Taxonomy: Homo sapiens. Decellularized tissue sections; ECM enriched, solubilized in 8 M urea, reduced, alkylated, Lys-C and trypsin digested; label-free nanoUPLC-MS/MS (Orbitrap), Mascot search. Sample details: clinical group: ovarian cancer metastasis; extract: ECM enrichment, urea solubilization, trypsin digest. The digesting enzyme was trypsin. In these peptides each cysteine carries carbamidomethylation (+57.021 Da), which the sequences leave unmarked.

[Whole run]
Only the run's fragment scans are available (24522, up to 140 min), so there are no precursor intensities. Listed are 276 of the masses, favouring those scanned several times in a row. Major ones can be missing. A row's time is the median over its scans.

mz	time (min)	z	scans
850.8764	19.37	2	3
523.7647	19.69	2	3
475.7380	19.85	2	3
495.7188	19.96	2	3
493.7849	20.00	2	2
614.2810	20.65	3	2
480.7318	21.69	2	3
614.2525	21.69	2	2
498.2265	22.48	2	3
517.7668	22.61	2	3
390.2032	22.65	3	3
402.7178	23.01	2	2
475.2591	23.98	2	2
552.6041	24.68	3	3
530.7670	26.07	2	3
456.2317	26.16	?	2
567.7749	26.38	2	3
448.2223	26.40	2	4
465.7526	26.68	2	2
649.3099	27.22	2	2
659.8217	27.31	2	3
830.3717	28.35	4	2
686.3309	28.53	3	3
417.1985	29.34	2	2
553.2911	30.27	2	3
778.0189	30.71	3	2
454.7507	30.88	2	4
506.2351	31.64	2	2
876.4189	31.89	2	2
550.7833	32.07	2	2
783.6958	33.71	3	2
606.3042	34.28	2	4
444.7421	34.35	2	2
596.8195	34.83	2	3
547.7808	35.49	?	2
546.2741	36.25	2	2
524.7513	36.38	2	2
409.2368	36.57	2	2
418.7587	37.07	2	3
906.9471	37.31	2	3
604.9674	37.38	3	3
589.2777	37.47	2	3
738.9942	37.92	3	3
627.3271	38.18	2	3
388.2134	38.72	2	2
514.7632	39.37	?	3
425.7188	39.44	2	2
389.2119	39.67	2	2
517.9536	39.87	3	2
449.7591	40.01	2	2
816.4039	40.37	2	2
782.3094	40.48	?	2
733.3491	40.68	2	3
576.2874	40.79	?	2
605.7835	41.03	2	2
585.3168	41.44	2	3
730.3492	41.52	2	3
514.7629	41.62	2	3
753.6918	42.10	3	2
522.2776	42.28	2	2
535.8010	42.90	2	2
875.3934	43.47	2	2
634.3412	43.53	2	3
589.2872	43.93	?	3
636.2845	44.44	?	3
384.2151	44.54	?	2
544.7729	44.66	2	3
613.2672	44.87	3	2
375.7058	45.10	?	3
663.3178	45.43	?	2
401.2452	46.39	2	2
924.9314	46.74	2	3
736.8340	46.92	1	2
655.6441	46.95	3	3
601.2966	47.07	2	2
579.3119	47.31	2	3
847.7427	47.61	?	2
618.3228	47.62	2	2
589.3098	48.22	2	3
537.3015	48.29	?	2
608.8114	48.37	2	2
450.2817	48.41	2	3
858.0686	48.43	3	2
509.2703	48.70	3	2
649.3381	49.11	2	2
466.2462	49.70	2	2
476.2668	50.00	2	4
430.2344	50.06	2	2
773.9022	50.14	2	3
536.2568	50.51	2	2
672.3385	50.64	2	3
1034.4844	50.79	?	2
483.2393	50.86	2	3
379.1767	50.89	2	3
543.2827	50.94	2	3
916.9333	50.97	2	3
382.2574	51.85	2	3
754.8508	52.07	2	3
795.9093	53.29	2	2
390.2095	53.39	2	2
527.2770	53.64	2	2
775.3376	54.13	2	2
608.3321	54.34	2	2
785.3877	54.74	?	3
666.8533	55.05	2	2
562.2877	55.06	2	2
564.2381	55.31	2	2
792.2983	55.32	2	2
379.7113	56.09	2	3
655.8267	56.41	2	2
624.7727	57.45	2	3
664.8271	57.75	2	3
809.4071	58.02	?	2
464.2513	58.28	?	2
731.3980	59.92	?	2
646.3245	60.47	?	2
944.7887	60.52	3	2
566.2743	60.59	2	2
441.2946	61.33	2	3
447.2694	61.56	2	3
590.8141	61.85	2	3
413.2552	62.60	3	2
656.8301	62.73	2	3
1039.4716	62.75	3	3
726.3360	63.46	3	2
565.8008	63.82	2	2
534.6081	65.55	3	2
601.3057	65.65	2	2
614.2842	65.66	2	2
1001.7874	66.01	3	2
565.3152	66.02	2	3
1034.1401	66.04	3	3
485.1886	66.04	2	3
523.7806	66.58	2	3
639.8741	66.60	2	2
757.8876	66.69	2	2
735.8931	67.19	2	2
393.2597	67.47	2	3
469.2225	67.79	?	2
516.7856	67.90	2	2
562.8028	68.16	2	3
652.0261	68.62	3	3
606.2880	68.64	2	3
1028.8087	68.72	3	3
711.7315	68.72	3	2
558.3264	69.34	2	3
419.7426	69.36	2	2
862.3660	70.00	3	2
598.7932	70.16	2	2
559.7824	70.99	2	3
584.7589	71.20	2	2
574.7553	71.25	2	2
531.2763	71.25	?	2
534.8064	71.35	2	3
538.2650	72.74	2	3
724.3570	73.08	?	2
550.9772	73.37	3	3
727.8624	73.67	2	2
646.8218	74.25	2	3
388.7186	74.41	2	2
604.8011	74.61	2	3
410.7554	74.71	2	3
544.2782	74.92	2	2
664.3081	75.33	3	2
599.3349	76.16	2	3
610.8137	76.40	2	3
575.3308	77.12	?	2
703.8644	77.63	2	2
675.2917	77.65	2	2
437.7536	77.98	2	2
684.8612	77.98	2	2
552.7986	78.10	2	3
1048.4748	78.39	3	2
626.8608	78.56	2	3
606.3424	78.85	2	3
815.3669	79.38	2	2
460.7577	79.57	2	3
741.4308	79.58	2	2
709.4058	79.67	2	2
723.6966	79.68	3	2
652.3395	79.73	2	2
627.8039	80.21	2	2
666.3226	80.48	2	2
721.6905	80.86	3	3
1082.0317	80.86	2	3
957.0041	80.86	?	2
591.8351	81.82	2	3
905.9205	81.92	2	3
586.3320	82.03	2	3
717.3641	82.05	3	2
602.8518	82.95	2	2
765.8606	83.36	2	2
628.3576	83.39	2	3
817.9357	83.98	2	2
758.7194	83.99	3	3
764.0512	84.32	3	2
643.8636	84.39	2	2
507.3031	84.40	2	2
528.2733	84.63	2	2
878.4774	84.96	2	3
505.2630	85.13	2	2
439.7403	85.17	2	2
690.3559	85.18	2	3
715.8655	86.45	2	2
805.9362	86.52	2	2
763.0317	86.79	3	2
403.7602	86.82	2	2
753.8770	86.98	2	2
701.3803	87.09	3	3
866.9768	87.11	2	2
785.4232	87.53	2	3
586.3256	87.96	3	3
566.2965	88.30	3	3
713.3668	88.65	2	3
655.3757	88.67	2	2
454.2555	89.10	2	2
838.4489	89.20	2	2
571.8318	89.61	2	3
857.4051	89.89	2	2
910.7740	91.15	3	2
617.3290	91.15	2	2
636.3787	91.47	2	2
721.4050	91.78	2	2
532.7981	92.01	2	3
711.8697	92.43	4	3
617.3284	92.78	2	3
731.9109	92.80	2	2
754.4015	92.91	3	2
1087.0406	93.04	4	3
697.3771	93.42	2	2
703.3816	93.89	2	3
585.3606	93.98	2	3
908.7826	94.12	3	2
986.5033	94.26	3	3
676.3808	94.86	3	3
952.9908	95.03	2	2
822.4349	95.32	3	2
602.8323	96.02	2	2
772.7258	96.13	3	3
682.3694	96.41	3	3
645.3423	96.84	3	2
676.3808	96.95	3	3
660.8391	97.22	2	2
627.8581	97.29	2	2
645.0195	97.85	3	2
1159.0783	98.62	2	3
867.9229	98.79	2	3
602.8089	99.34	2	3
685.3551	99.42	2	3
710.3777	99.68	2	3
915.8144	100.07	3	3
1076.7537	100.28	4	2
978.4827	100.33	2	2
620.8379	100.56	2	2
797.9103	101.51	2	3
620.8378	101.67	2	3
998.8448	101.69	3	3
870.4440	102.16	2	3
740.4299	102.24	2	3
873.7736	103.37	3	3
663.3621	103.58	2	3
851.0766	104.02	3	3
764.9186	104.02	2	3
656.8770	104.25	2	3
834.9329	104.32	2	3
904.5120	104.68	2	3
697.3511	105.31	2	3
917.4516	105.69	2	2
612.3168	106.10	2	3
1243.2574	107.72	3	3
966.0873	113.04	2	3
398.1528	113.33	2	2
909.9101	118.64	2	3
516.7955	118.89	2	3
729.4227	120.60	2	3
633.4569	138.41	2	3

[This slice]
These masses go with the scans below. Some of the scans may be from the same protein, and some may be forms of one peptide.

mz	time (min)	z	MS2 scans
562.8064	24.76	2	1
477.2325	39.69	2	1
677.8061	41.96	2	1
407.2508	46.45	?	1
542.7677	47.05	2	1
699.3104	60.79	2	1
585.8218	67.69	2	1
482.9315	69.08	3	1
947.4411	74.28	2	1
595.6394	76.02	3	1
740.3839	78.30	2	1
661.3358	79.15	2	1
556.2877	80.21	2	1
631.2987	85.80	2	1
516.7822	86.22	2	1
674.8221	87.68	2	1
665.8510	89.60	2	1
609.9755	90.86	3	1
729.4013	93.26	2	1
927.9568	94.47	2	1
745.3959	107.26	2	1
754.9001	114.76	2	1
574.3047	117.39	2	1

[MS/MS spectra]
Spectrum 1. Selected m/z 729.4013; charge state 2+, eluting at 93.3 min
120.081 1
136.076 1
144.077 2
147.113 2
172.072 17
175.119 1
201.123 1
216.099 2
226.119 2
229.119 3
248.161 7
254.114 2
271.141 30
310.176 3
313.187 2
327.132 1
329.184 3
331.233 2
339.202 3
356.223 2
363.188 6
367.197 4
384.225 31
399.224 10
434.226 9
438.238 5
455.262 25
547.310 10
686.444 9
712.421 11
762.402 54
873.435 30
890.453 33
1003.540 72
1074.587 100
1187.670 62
Ions assigned: y10+ (1074.587), y9+ (1003.540), y11+ (1187.670), y7+ (762.402), y8+ (890.453), b3+ (384.225), y8-NH3+ (873.435), b2+ (271.141), b4+ (455.262), b1+ (172.072), y5+ (547.310), y4+ (434.226), y2+ (248.161), y3+ (363.188), b4-NH3+ (438.238), b3-NH3+ (367.197), y6-H2O++ (329.184), a1+ (144.077), y1+ (147.113), ALQ internal (313.187), b2-NH3+ (254.114), QS internal (216.099)
Best match: [+43.0058]-QVLALQSQLADTK, probability 75% / something else, probability 25%

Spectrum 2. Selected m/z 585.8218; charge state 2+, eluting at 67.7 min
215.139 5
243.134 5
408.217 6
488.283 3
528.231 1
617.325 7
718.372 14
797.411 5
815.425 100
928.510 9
Ions assigned: y7+ (815.425), y6+ (718.372), y8+ (928.510), y5+ (617.325), y7++ (408.217), b2+ (243.134), y7-H2O+ (797.411), a2+ (215.139), y4+ (488.283), PTEEA internal (528.231)
Best match: ELIPTEEALR, probability 99%

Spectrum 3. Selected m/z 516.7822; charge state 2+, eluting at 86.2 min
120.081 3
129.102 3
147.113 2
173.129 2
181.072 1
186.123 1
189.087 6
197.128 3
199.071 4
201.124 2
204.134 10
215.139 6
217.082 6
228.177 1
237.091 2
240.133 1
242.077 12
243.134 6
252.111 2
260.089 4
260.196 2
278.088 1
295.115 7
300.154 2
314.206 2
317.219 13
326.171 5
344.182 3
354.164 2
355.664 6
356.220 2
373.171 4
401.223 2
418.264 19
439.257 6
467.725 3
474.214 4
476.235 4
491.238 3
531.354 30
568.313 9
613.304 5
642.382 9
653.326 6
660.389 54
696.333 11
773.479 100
Ions assigned: y7+ (773.479), y6+ (660.389), y5+ (531.354), y4+ (418.264), y3+ (317.219), b2-H2O+ (242.077), y2+ (204.134), y6-H2O+ (642.382), EL internal (243.134), LT internal (215.139), ELT-H2O internal (326.171), b3+ (373.171), b2+ (260.089), LT-H2O internal (197.128), y1-H2O+ (129.102), ELT internal (344.182), y1+ (147.113), y4-NH3++ (201.124), LEL internal (356.220), y2-H2O+ (186.123)
Best match: [+43.0058]-SELELTLGK, probability 85% / something else, probability 15%

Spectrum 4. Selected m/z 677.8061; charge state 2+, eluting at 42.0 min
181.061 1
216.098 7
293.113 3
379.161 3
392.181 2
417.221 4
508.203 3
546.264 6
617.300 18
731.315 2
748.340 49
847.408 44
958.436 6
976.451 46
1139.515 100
Ions assigned: y9+ (1139.515), y6+ (748.340), y8+ (976.451), y7+ (847.408), y5+ (617.300), b2+ (216.098), y8-H2O+ (958.436), y4+ (546.264), y3+ (417.221), YE internal (293.113), b3+ (379.161), b4+ (508.203), y6-NH3+ (731.315), YEV internal (392.181)
Best match: SQYEVMAEQNR, probability 99%

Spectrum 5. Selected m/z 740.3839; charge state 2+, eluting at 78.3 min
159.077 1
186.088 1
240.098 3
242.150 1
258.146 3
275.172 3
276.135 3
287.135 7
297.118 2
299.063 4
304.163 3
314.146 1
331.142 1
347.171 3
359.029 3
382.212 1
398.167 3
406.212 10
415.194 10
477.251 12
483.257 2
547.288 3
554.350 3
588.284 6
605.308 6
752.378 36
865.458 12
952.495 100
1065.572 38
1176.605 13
Ions assigned: y8+ (952.495), y9+ (1065.572), y6+ (752.378), y10-NH3+ (1176.605), y7+ (865.458), y4+ (477.251), y3+ (406.212), b4+ (415.194), b3+ (287.135), y5-NH3+ (588.284), y5+ (605.308), FQA internal (347.171), FQ internal (276.135), b4-NH3+ (398.167), y2+ (275.172), y2-NH3+ (258.146), b2+ (159.077), QI internal (242.150), QAM internal (331.142), GQ internal (186.088), GQQ internal (314.146)
Best match: TGQQISLFQAMQK, probability 99%

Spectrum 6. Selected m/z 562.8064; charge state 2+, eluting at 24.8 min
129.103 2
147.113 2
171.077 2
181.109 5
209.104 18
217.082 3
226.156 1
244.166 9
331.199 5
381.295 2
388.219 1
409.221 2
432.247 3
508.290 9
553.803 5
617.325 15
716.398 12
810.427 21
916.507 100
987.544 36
Ions assigned: y9+ (916.507), y10+ (987.544), b2+ (209.104), y6+ (617.325), y7+ (716.398), y2+ (244.166), b5+ (508.290), a2+ (181.109), precursor-H2O++ (553.803), y3+ (331.199), y4+ (432.247), b4+ (409.221), y1+ (147.113), y1-H2O+ (129.103), y2-H2O+ (226.156)
Best match: HASLVGQTSPK, probability 99%

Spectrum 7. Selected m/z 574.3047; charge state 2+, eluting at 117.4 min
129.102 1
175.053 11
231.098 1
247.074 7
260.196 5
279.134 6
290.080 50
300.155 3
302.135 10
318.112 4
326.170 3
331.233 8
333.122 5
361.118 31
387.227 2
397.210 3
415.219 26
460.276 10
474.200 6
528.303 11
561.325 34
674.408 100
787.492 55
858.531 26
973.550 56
Ions assigned: y6+ (674.408), y9+ (973.550), y7+ (787.492), b2+ (290.080), y5+ (561.325), b3+ (361.118), LTEA internal (415.219), y8+ (858.531), b1+ (175.053), y4+ (460.276), TEA internal (302.135), y3+ (331.233), b4+ (474.200), a3+ (333.122), y2+ (260.196), DAI internal (300.155), y1-H2O+ (129.102), TE internal (231.098)
Best match: [+43.0058]-MDAILTEAIK, probability 90%

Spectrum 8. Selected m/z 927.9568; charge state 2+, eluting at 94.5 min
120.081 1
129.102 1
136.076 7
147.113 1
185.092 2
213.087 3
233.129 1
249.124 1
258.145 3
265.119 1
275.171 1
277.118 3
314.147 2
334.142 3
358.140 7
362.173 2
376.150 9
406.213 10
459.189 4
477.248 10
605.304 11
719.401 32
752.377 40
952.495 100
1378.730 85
Relative to scan 5, the neutral mass is about 375.15 Da heavier. The peaks in common include that scan's y2+, y3+, y4+, y5+, y6+ and y8+.
Ions assigned: y8+ (952.495), y6+ (752.377), y5+ (605.304), y3+ (406.213), y4+ (477.248), b3+ (376.150), Imm-Y (136.076), b3-H2O+ (358.140), b4-H2O+ (459.189), b2+ (213.087), y2-NH3+ (258.145), a2+ (185.092), PYT internal (362.173), GQQ internal (314.147), Imm-F (120.081), YT internal (265.119), y2+ (275.171), y1-H2O+ (129.102), y1+ (147.113)
Best match: DPYTGQQISLFQAMQK, probability 99%

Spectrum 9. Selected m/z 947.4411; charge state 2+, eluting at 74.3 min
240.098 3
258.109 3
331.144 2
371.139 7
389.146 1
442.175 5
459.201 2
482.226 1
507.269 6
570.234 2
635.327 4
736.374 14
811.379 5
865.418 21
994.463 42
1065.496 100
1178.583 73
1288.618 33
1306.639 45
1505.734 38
Ions assigned: y9+ (1065.496), y10+ (1178.583), y11+ (1306.639), y8+ (994.463), y13+ (1505.734), y11-H2O+ (1288.618), y7+ (865.418), y6+ (736.374), b3-H2O+ (371.139), y4+ (507.269), b7-H2O+ (811.379), b4-H2O+ (442.175), y5+ (635.327), b2+ (258.109), b2-H2O+ (240.098), b5-H2O+ (570.234), QMA internal (331.144), QMAQ internal (459.201), b3+ (389.146)
Best match: EQMAQQLAEETQGFQR, probability 99%

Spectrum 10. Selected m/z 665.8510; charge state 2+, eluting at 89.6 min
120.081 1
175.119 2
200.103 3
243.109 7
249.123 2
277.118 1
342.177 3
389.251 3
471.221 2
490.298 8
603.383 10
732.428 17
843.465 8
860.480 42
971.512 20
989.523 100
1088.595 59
Ions assigned: y8+ (989.523), y9+ (1088.595), y7+ (860.480), y8-H2O+ (971.512), y6+ (732.428), y5+ (603.383), y7-NH3+ (843.465), y4+ (490.298), b2+ (243.109), y3+ (389.251), b3+ (342.177), b4+ (471.221), y1+ (175.119)
Best match: [+43.0058]-AQVEQELTTLR, probability 85% / something else, probability 15%

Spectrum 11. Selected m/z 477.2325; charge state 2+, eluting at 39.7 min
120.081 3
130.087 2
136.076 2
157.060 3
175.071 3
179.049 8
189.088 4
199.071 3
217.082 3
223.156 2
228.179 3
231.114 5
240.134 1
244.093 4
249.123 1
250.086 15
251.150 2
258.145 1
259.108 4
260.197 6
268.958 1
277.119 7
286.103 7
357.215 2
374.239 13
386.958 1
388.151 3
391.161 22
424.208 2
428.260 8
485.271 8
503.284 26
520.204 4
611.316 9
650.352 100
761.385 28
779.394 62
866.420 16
Ions assigned: y5+ (650.352), y6+ (779.394), y6-H2O+ (761.385), y4+ (503.284), FEN internal (391.161), y7+ (866.420), y3+ (374.239), y4-H2O+ (485.271), b3-H2O+ (286.103), EF internal (277.119), y2+ (260.197), EN internal (244.093), EFEN internal (520.204), EF-H2O internal (259.108), SE-CO internal (189.088), SE internal (217.082), Imm-F (120.081), b2-H2O+ (157.060), b2+ (175.071), SE-H2O internal (199.071), y1-NH3+ (130.087), y3-NH3+ (357.215), EF-CO internal (249.123)
Best match: SSEFENIK, probability 99%

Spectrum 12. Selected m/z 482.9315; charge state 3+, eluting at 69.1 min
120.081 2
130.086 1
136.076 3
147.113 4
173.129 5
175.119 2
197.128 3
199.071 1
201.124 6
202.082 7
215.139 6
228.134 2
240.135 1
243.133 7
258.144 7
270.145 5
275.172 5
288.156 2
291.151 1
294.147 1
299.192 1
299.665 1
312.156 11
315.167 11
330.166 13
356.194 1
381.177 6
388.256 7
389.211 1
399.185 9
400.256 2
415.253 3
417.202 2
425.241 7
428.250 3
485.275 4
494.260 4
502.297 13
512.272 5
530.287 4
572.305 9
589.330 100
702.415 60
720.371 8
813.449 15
Ions assigned: y5+ (589.330), y6+ (702.415), y7-NH3+ (813.449), y4+ (502.297), b3+ (330.166), LSN internal (315.167), b3-H2O+ (312.156), y5-NH3+ (572.305), y2-NH3+ (258.144), y3+ (388.256), b4-H2O+ (425.241), b2+ (243.133), SN internal (202.082), a2+ (215.139), SL internal (201.124), b5-H2O+ (512.272), SLS-H2O internal (270.145), SL-CO internal (173.129), y2+ (275.172), y1+ (147.113), y9-NH3++ (494.260), b5+ (530.287), y4-NH3+ (485.275), LSNL internal (428.250), ESLS internal (417.202), SLS internal (288.156), NL internal (228.134), NLQ internal (356.194), y1-NH3+ (130.086)
Best match: IESLSSQLSNLQK, probability 99%

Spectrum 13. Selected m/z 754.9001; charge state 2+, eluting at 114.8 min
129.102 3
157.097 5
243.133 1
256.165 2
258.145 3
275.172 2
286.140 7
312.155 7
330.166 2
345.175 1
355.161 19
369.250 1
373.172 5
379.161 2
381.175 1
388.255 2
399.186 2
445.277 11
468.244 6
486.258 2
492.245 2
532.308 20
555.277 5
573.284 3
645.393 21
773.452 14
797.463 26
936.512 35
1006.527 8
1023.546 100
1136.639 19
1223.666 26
Ions assigned: y9+ (1023.546), y8+ (936.512), y11+ (1223.666), y6+ (645.393), y5+ (532.308), b3-H2O+ (355.161), y10+ (1136.639), y7+ (773.452), y4+ (445.277), y9-NH3+ (1006.527), b2+ (286.140), ESL-H2O internal (312.155), b4-H2O+ (468.244), b3+ (373.172), b1+ (157.097), b5-H2O+ (555.277), a2+ (258.145), a1+ (129.102), b5+ (573.284), SYQ internal (379.161), b4+ (486.258), y2+ (275.172), y3+ (388.255), LSYQ internal (492.245), ESL internal (330.166), a3+ (345.175)
Best match: [+43.0058]-LESLSYQLSGLQK, probability 85% / something else, probability 15%

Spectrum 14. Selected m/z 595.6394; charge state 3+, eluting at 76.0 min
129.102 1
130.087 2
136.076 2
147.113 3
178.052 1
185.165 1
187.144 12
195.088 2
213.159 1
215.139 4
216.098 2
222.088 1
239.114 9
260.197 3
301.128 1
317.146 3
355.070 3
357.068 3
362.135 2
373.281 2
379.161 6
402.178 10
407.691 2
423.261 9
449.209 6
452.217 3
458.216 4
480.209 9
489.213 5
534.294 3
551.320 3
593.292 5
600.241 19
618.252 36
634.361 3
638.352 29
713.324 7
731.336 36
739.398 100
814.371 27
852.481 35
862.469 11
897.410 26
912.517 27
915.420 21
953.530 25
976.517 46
Ions assigned: y6+ (739.398), b6+ (731.336), b5+ (618.252), y7+ (852.481), y5+ (638.352), b7-H2O+ (814.371), y8+ (953.530), b8-H2O+ (915.420), b5-H2O+ (600.241), LT-CO internal (187.144), b3+ (402.178), y3+ (423.261), TSQY internal (480.209), b2+ (239.114), b6-H2O+ (713.324), SQY internal (379.161), b4+ (489.213), b8-H2O++ (458.216), LT internal (215.139), y4-NH3+ (534.294), y2+ (260.197), y4+ (551.320), TSQ internal (317.146), y1+ (147.113), SQ internal (216.098), b7-H2O++ (407.691), y1-NH3+ (130.087), Imm-Y (136.076), HY internal (301.128), y1-H2O+ (129.102)
Best match: THYSELTTLTSQYIK, probability 99%

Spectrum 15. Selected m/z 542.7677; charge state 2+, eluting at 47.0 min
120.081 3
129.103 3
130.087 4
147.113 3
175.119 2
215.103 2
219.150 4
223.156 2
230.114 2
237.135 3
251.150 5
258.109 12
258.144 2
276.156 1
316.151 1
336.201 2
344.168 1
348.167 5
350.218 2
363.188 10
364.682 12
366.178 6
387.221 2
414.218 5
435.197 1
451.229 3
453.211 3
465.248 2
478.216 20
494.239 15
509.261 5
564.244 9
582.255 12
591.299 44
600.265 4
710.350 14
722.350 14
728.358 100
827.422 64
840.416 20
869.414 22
Ions assigned: y6+ (728.358), y7+ (827.422), y5+ (591.299), y4+ (478.216), b4+ (494.239), y6-H2O+ (710.350), b6+ (722.350), y6++ (364.682), b2+ (258.109), y3+ (363.188), HLD internal (366.178), HL internal (251.150), y7++ (414.218), y1-NH3+ (130.087), y1+ (147.113), HLDS internal (453.211), VH internal (237.135), y1-H2O+ (129.103), a2+ (230.114), VHLD internal (465.248), HL-CO internal (223.156), VHL internal (350.218), y2-H2O+ (258.144), VVH internal (336.201), LDS internal (316.151), y2+ (276.156)
Best match: [+43.0058]-DVVHLDSEK, probability 85% / something else, probability 15%

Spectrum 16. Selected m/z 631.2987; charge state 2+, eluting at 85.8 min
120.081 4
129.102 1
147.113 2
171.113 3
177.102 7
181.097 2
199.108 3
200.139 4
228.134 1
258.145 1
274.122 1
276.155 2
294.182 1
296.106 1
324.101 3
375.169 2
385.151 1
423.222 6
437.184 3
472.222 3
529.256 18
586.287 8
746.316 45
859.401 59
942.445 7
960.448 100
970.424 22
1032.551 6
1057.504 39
Ions assigned: y7+ (960.448), y6+ (859.401), y5+ (746.316), y8+ (1057.504), y8++ (529.256), y4+ (586.287), y7-H2O+ (942.445), a2+ (177.102), y3+ (423.222), Imm-F (120.081), PTIC internal (472.222), PT internal (199.108), PT-CO internal (171.113), ICY internal (437.184), CY internal (324.101), PT-H2O internal (181.097), TIC internal (375.169), y2+ (276.155), y1+ (147.113), CY-CO internal (296.106), y1-H2O+ (129.102), y2-H2O+ (258.145), IC internal (274.122)
Best match: GFPTICYFEK, probability 99%

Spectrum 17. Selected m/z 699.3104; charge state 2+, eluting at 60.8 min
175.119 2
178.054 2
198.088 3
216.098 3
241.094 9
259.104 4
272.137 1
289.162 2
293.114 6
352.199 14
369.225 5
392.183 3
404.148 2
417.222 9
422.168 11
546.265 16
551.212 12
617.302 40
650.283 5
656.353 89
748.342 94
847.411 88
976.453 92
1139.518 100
Against scan 4, this peptide measures about 43.01 Da heavier. The peaks in common include scan 4's y3+, y4+, y5+, y6+, y7+, y8+ and y9+. Shifted by that mass: that scan's b2+ to 259.104, b3+ to 422.168, b4+ to 551.212.
Ions assigned: y9+ (1139.518), y6+ (748.342), y8+ (976.453), y7+ (847.411), y5+ (617.302), y4+ (546.265), b4+ (551.212), b3+ (422.168), b2-H2O+ (241.094), y3+ (417.222), YE internal (293.114), b5+ (650.283), b2+ (259.104), YEV internal (392.183), y2+ (289.162), y1+ (175.119), y2-NH3+ (272.137)
Best match: [+43.0058]-SQYEVMAEQNR, probability 90%

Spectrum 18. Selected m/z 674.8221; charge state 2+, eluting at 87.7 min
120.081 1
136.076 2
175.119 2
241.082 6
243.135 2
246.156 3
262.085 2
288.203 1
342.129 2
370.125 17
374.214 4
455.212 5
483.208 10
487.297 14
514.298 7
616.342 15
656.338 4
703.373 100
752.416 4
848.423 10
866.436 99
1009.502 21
Ions assigned: y6+ (703.373), y7+ (866.436), b3+ (370.125), y5+ (616.342), y4+ (487.297), b4+ (483.208), y7-H2O+ (848.423), b2+ (241.082), a4+ (455.212), y3+ (374.214), y2+ (246.156), a3+ (342.129), y1+ (175.119), EL internal (243.135), Imm-Y (136.076)
Best match: [-17.0265]-QEELYSELQAR, probability 99%

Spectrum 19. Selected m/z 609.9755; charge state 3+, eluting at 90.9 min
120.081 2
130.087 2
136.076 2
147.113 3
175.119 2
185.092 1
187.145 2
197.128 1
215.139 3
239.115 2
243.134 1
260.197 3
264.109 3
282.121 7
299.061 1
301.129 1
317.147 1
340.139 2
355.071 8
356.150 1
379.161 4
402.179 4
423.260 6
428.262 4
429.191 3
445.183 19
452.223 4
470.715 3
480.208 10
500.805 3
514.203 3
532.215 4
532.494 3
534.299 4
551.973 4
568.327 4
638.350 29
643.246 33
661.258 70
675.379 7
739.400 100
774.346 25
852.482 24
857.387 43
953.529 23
Relative to scan 14, this peptide measures about 43.01 Da heavier. Recurring here: scan 14's y1+, y2+, y3+, y5+, y6+, y7+ and y8+. Shifted by that mass: scan 14's b2+ to 282.121, b3+ to 445.183, b4+ to 532.215, b5+ to 661.258, b6+ to 774.346.
Ions assigned: y6+ (739.400), b5+ (661.258), b7-H2O+ (857.387), b5-H2O+ (643.246), y5+ (638.350), b6+ (774.346), y7+ (852.482), y8+ (953.529), b3+ (445.183), TSQY internal (480.208), b2+ (282.121), y3+ (423.260), SQY internal (379.161), b4+ (532.215), b2-H2O+ (264.109), b4-H2O+ (514.203), y2+ (260.197), y1+ (147.113), b7-H2O++ (429.191), LT internal (215.139), y1-NH3+ (130.087), Imm-Y (136.076), LT-CO internal (187.145), TSQ internal (317.147), LT-H2O internal (197.128), EL internal (243.134), HY internal (301.129)
Best match: [+43.0058]-THYSELTTLTSQYIK, probability 90%

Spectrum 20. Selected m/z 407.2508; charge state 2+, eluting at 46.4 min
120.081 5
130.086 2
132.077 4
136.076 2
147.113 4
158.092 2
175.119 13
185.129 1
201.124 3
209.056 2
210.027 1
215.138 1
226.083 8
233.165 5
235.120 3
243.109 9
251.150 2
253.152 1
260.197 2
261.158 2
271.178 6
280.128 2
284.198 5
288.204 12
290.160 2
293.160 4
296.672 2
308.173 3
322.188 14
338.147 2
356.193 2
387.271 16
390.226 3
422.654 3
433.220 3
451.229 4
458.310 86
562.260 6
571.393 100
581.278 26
Ions assigned: y5+ (571.393), y4+ (458.310), y3+ (387.271), y1+ (175.119), y2+ (288.204), b2+ (243.109), b2-NH3+ (226.083), y2-NH3+ (271.178), LAV internal (284.198), y1-NH3+ (158.092), b3+ (356.193), LA internal (185.129)
Best match: NQLAVLR, probability 99%

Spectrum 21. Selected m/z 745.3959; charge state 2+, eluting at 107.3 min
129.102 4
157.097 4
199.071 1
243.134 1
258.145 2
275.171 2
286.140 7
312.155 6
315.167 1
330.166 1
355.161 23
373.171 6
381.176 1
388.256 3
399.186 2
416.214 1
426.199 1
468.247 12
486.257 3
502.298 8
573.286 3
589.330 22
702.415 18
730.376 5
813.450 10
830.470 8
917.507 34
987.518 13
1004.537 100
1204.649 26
Relative to scan 12, this peptide measures about 43.00 Da heavier. Shared peaks include scan 12's y2+, y3+, y4+, y5+ and y6+. Shifted by that mass: that scan's b2+ to 286.140, b3+ to 373.171, b5+ to 573.286.
Ions assigned: y9+ (1004.537), y8+ (917.507), y11+ (1204.649), b3-H2O+ (355.161), y5+ (589.330), y6+ (702.415), y9-NH3+ (987.518), b4-H2O+ (468.247), y7-NH3+ (813.450), y4+ (502.298), y7+ (830.470), b2+ (286.140), b3+ (373.171), ESL-H2O internal (312.155), b1+ (157.097), a1+ (129.102), y3+ (388.256), b4+ (486.257), b5+ (573.286), a2+ (258.145), y2+ (275.171), LSSQ internal (416.214), LSN internal (315.167), ESL internal (330.166)
Best match: [+43.0058]-IESLSSQLSNLQK, probability 85% / something else, probability 15%

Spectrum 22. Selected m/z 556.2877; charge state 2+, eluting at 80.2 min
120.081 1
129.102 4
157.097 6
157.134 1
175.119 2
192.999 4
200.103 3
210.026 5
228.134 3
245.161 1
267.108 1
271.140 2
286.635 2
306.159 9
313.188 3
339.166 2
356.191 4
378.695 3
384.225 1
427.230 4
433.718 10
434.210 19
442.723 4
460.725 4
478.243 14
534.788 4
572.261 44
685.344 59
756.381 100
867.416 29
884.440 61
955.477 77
Ions assigned: y6+ (756.381), y8+ (955.477), y7+ (884.440), y5+ (685.344), y4+ (572.261), y7-NH3+ (867.416), y7-NH3++ (434.210), y8++ (478.243), y7-H2O++ (433.718), y2+ (306.159), b1+ (157.097), b4+ (427.230), b3+ (356.191), y7++ (442.723), a1+ (129.102), QAL internal (313.188), b2+ (228.134), AQ internal (200.103), y6++ (378.695), y4++ (286.635), y1+ (175.119), AQA internal (271.140), b3-NH3+ (339.166), HE internal (267.108), AQAL internal (384.225)
Best match: [+43.0058]-LAQALHEMR, probability 80% / something else, probability 20%

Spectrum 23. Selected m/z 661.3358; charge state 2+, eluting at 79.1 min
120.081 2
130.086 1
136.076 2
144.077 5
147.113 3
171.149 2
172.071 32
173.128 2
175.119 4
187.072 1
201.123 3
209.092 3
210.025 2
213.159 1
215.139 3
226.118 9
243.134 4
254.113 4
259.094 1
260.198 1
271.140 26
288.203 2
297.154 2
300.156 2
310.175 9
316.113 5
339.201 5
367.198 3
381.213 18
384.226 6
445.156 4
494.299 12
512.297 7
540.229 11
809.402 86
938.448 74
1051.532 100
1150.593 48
Ions assigned: y9+ (1051.532), y7+ (809.402), y8+ (938.448), y10+ (1150.593), b1+ (172.071), b2+ (271.140), y3+ (381.213), y4+ (494.299), y2+ (310.175), b3+ (384.226), EGE internal (316.113), a1+ (144.077), EGEE internal (445.156), b2-NH3+ (254.113), LE internal (243.134), y1+ (147.113), LE-CO internal (215.139), b3-NH3+ (367.198), Imm-Y (136.076), LEG internal (300.156), y1-NH3+ (130.086), EG internal (187.072), EE internal (259.094), VL internal (213.159)
Best match: [+43.0058]-QVLEGEEIAYK, probability 75% / something else, probability 25%

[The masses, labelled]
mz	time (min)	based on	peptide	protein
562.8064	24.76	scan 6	HASLVGQTSPK	NOP58
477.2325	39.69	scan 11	SSEFENIK	PDIA5
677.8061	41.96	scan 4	SQYEVMAEQNR	KRT19 (or a close relative)
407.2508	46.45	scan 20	NQLAVLR	CHMP3
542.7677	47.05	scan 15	[+43.0058]-DVVHLDSEK	PDIA5
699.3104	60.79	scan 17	[+43.0058]-SQYEVMAEQNR	KRT19 (or a close relative)
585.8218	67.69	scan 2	ELIPTEEALR	PLEC
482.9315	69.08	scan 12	IESLSSQLSNLQK	LMNB1
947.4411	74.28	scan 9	EQMAQQLAEETQGFQR	PLEC
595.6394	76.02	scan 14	THYSELTTLTSQYIK	PLEC
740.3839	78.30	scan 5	TGQQISLFQAMQK	PLEC (or a close relative)
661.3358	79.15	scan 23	[+43.0058]-QVLEGEEIAYK (uncertain)	LMNB2, if the peptide is right
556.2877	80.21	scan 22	[+43.0058]-LAQALHEMR (uncertain)	LMNB1, if the peptide is right
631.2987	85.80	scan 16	GFPTICYFEK	PDIA5
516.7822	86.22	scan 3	[+43.0058]-SELELTLGK	PLEC
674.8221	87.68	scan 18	[-17.0265]-QEELYSELQAR	PLEC
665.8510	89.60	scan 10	[+43.0058]-AQVEQELTTLR	PLEC
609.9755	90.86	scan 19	[+43.0058]-THYSELTTLTSQYIK	PLEC
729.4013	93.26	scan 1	[+43.0058]-QVLALQSQLADTK (uncertain)	MYH10, if the peptide is right
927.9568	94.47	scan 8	DPYTGQQISLFQAMQK	PLEC (or a close relative)
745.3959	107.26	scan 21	[+43.0058]-IESLSSQLSNLQK	LMNB1
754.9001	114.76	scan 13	[+43.0058]-LESLSYQLSGLQK	LMNB2
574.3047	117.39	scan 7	[+43.0058]-MDAILTEAIK	HP1BP3

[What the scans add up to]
- Scans 2, 3, 5, 8, 9, 10, 14, 18 and 19: 8 peptides of Plectin (PLEC, Q15149). These scans cover residues 1202-1210, 1458-1472, 2319-2329, 2488-2503, 2916-2931, 3358-3368 and 3926-3935 of its 4684 residues. 2 of the peptides could also come from a close relative.
- Scans 11, 15 and 16: 3 peptides of Protein disulfide-isomerase A5 (PDIA5, Q14554). These scans cover residues 152-160, 212-219 and 226-235 of its 519 residues.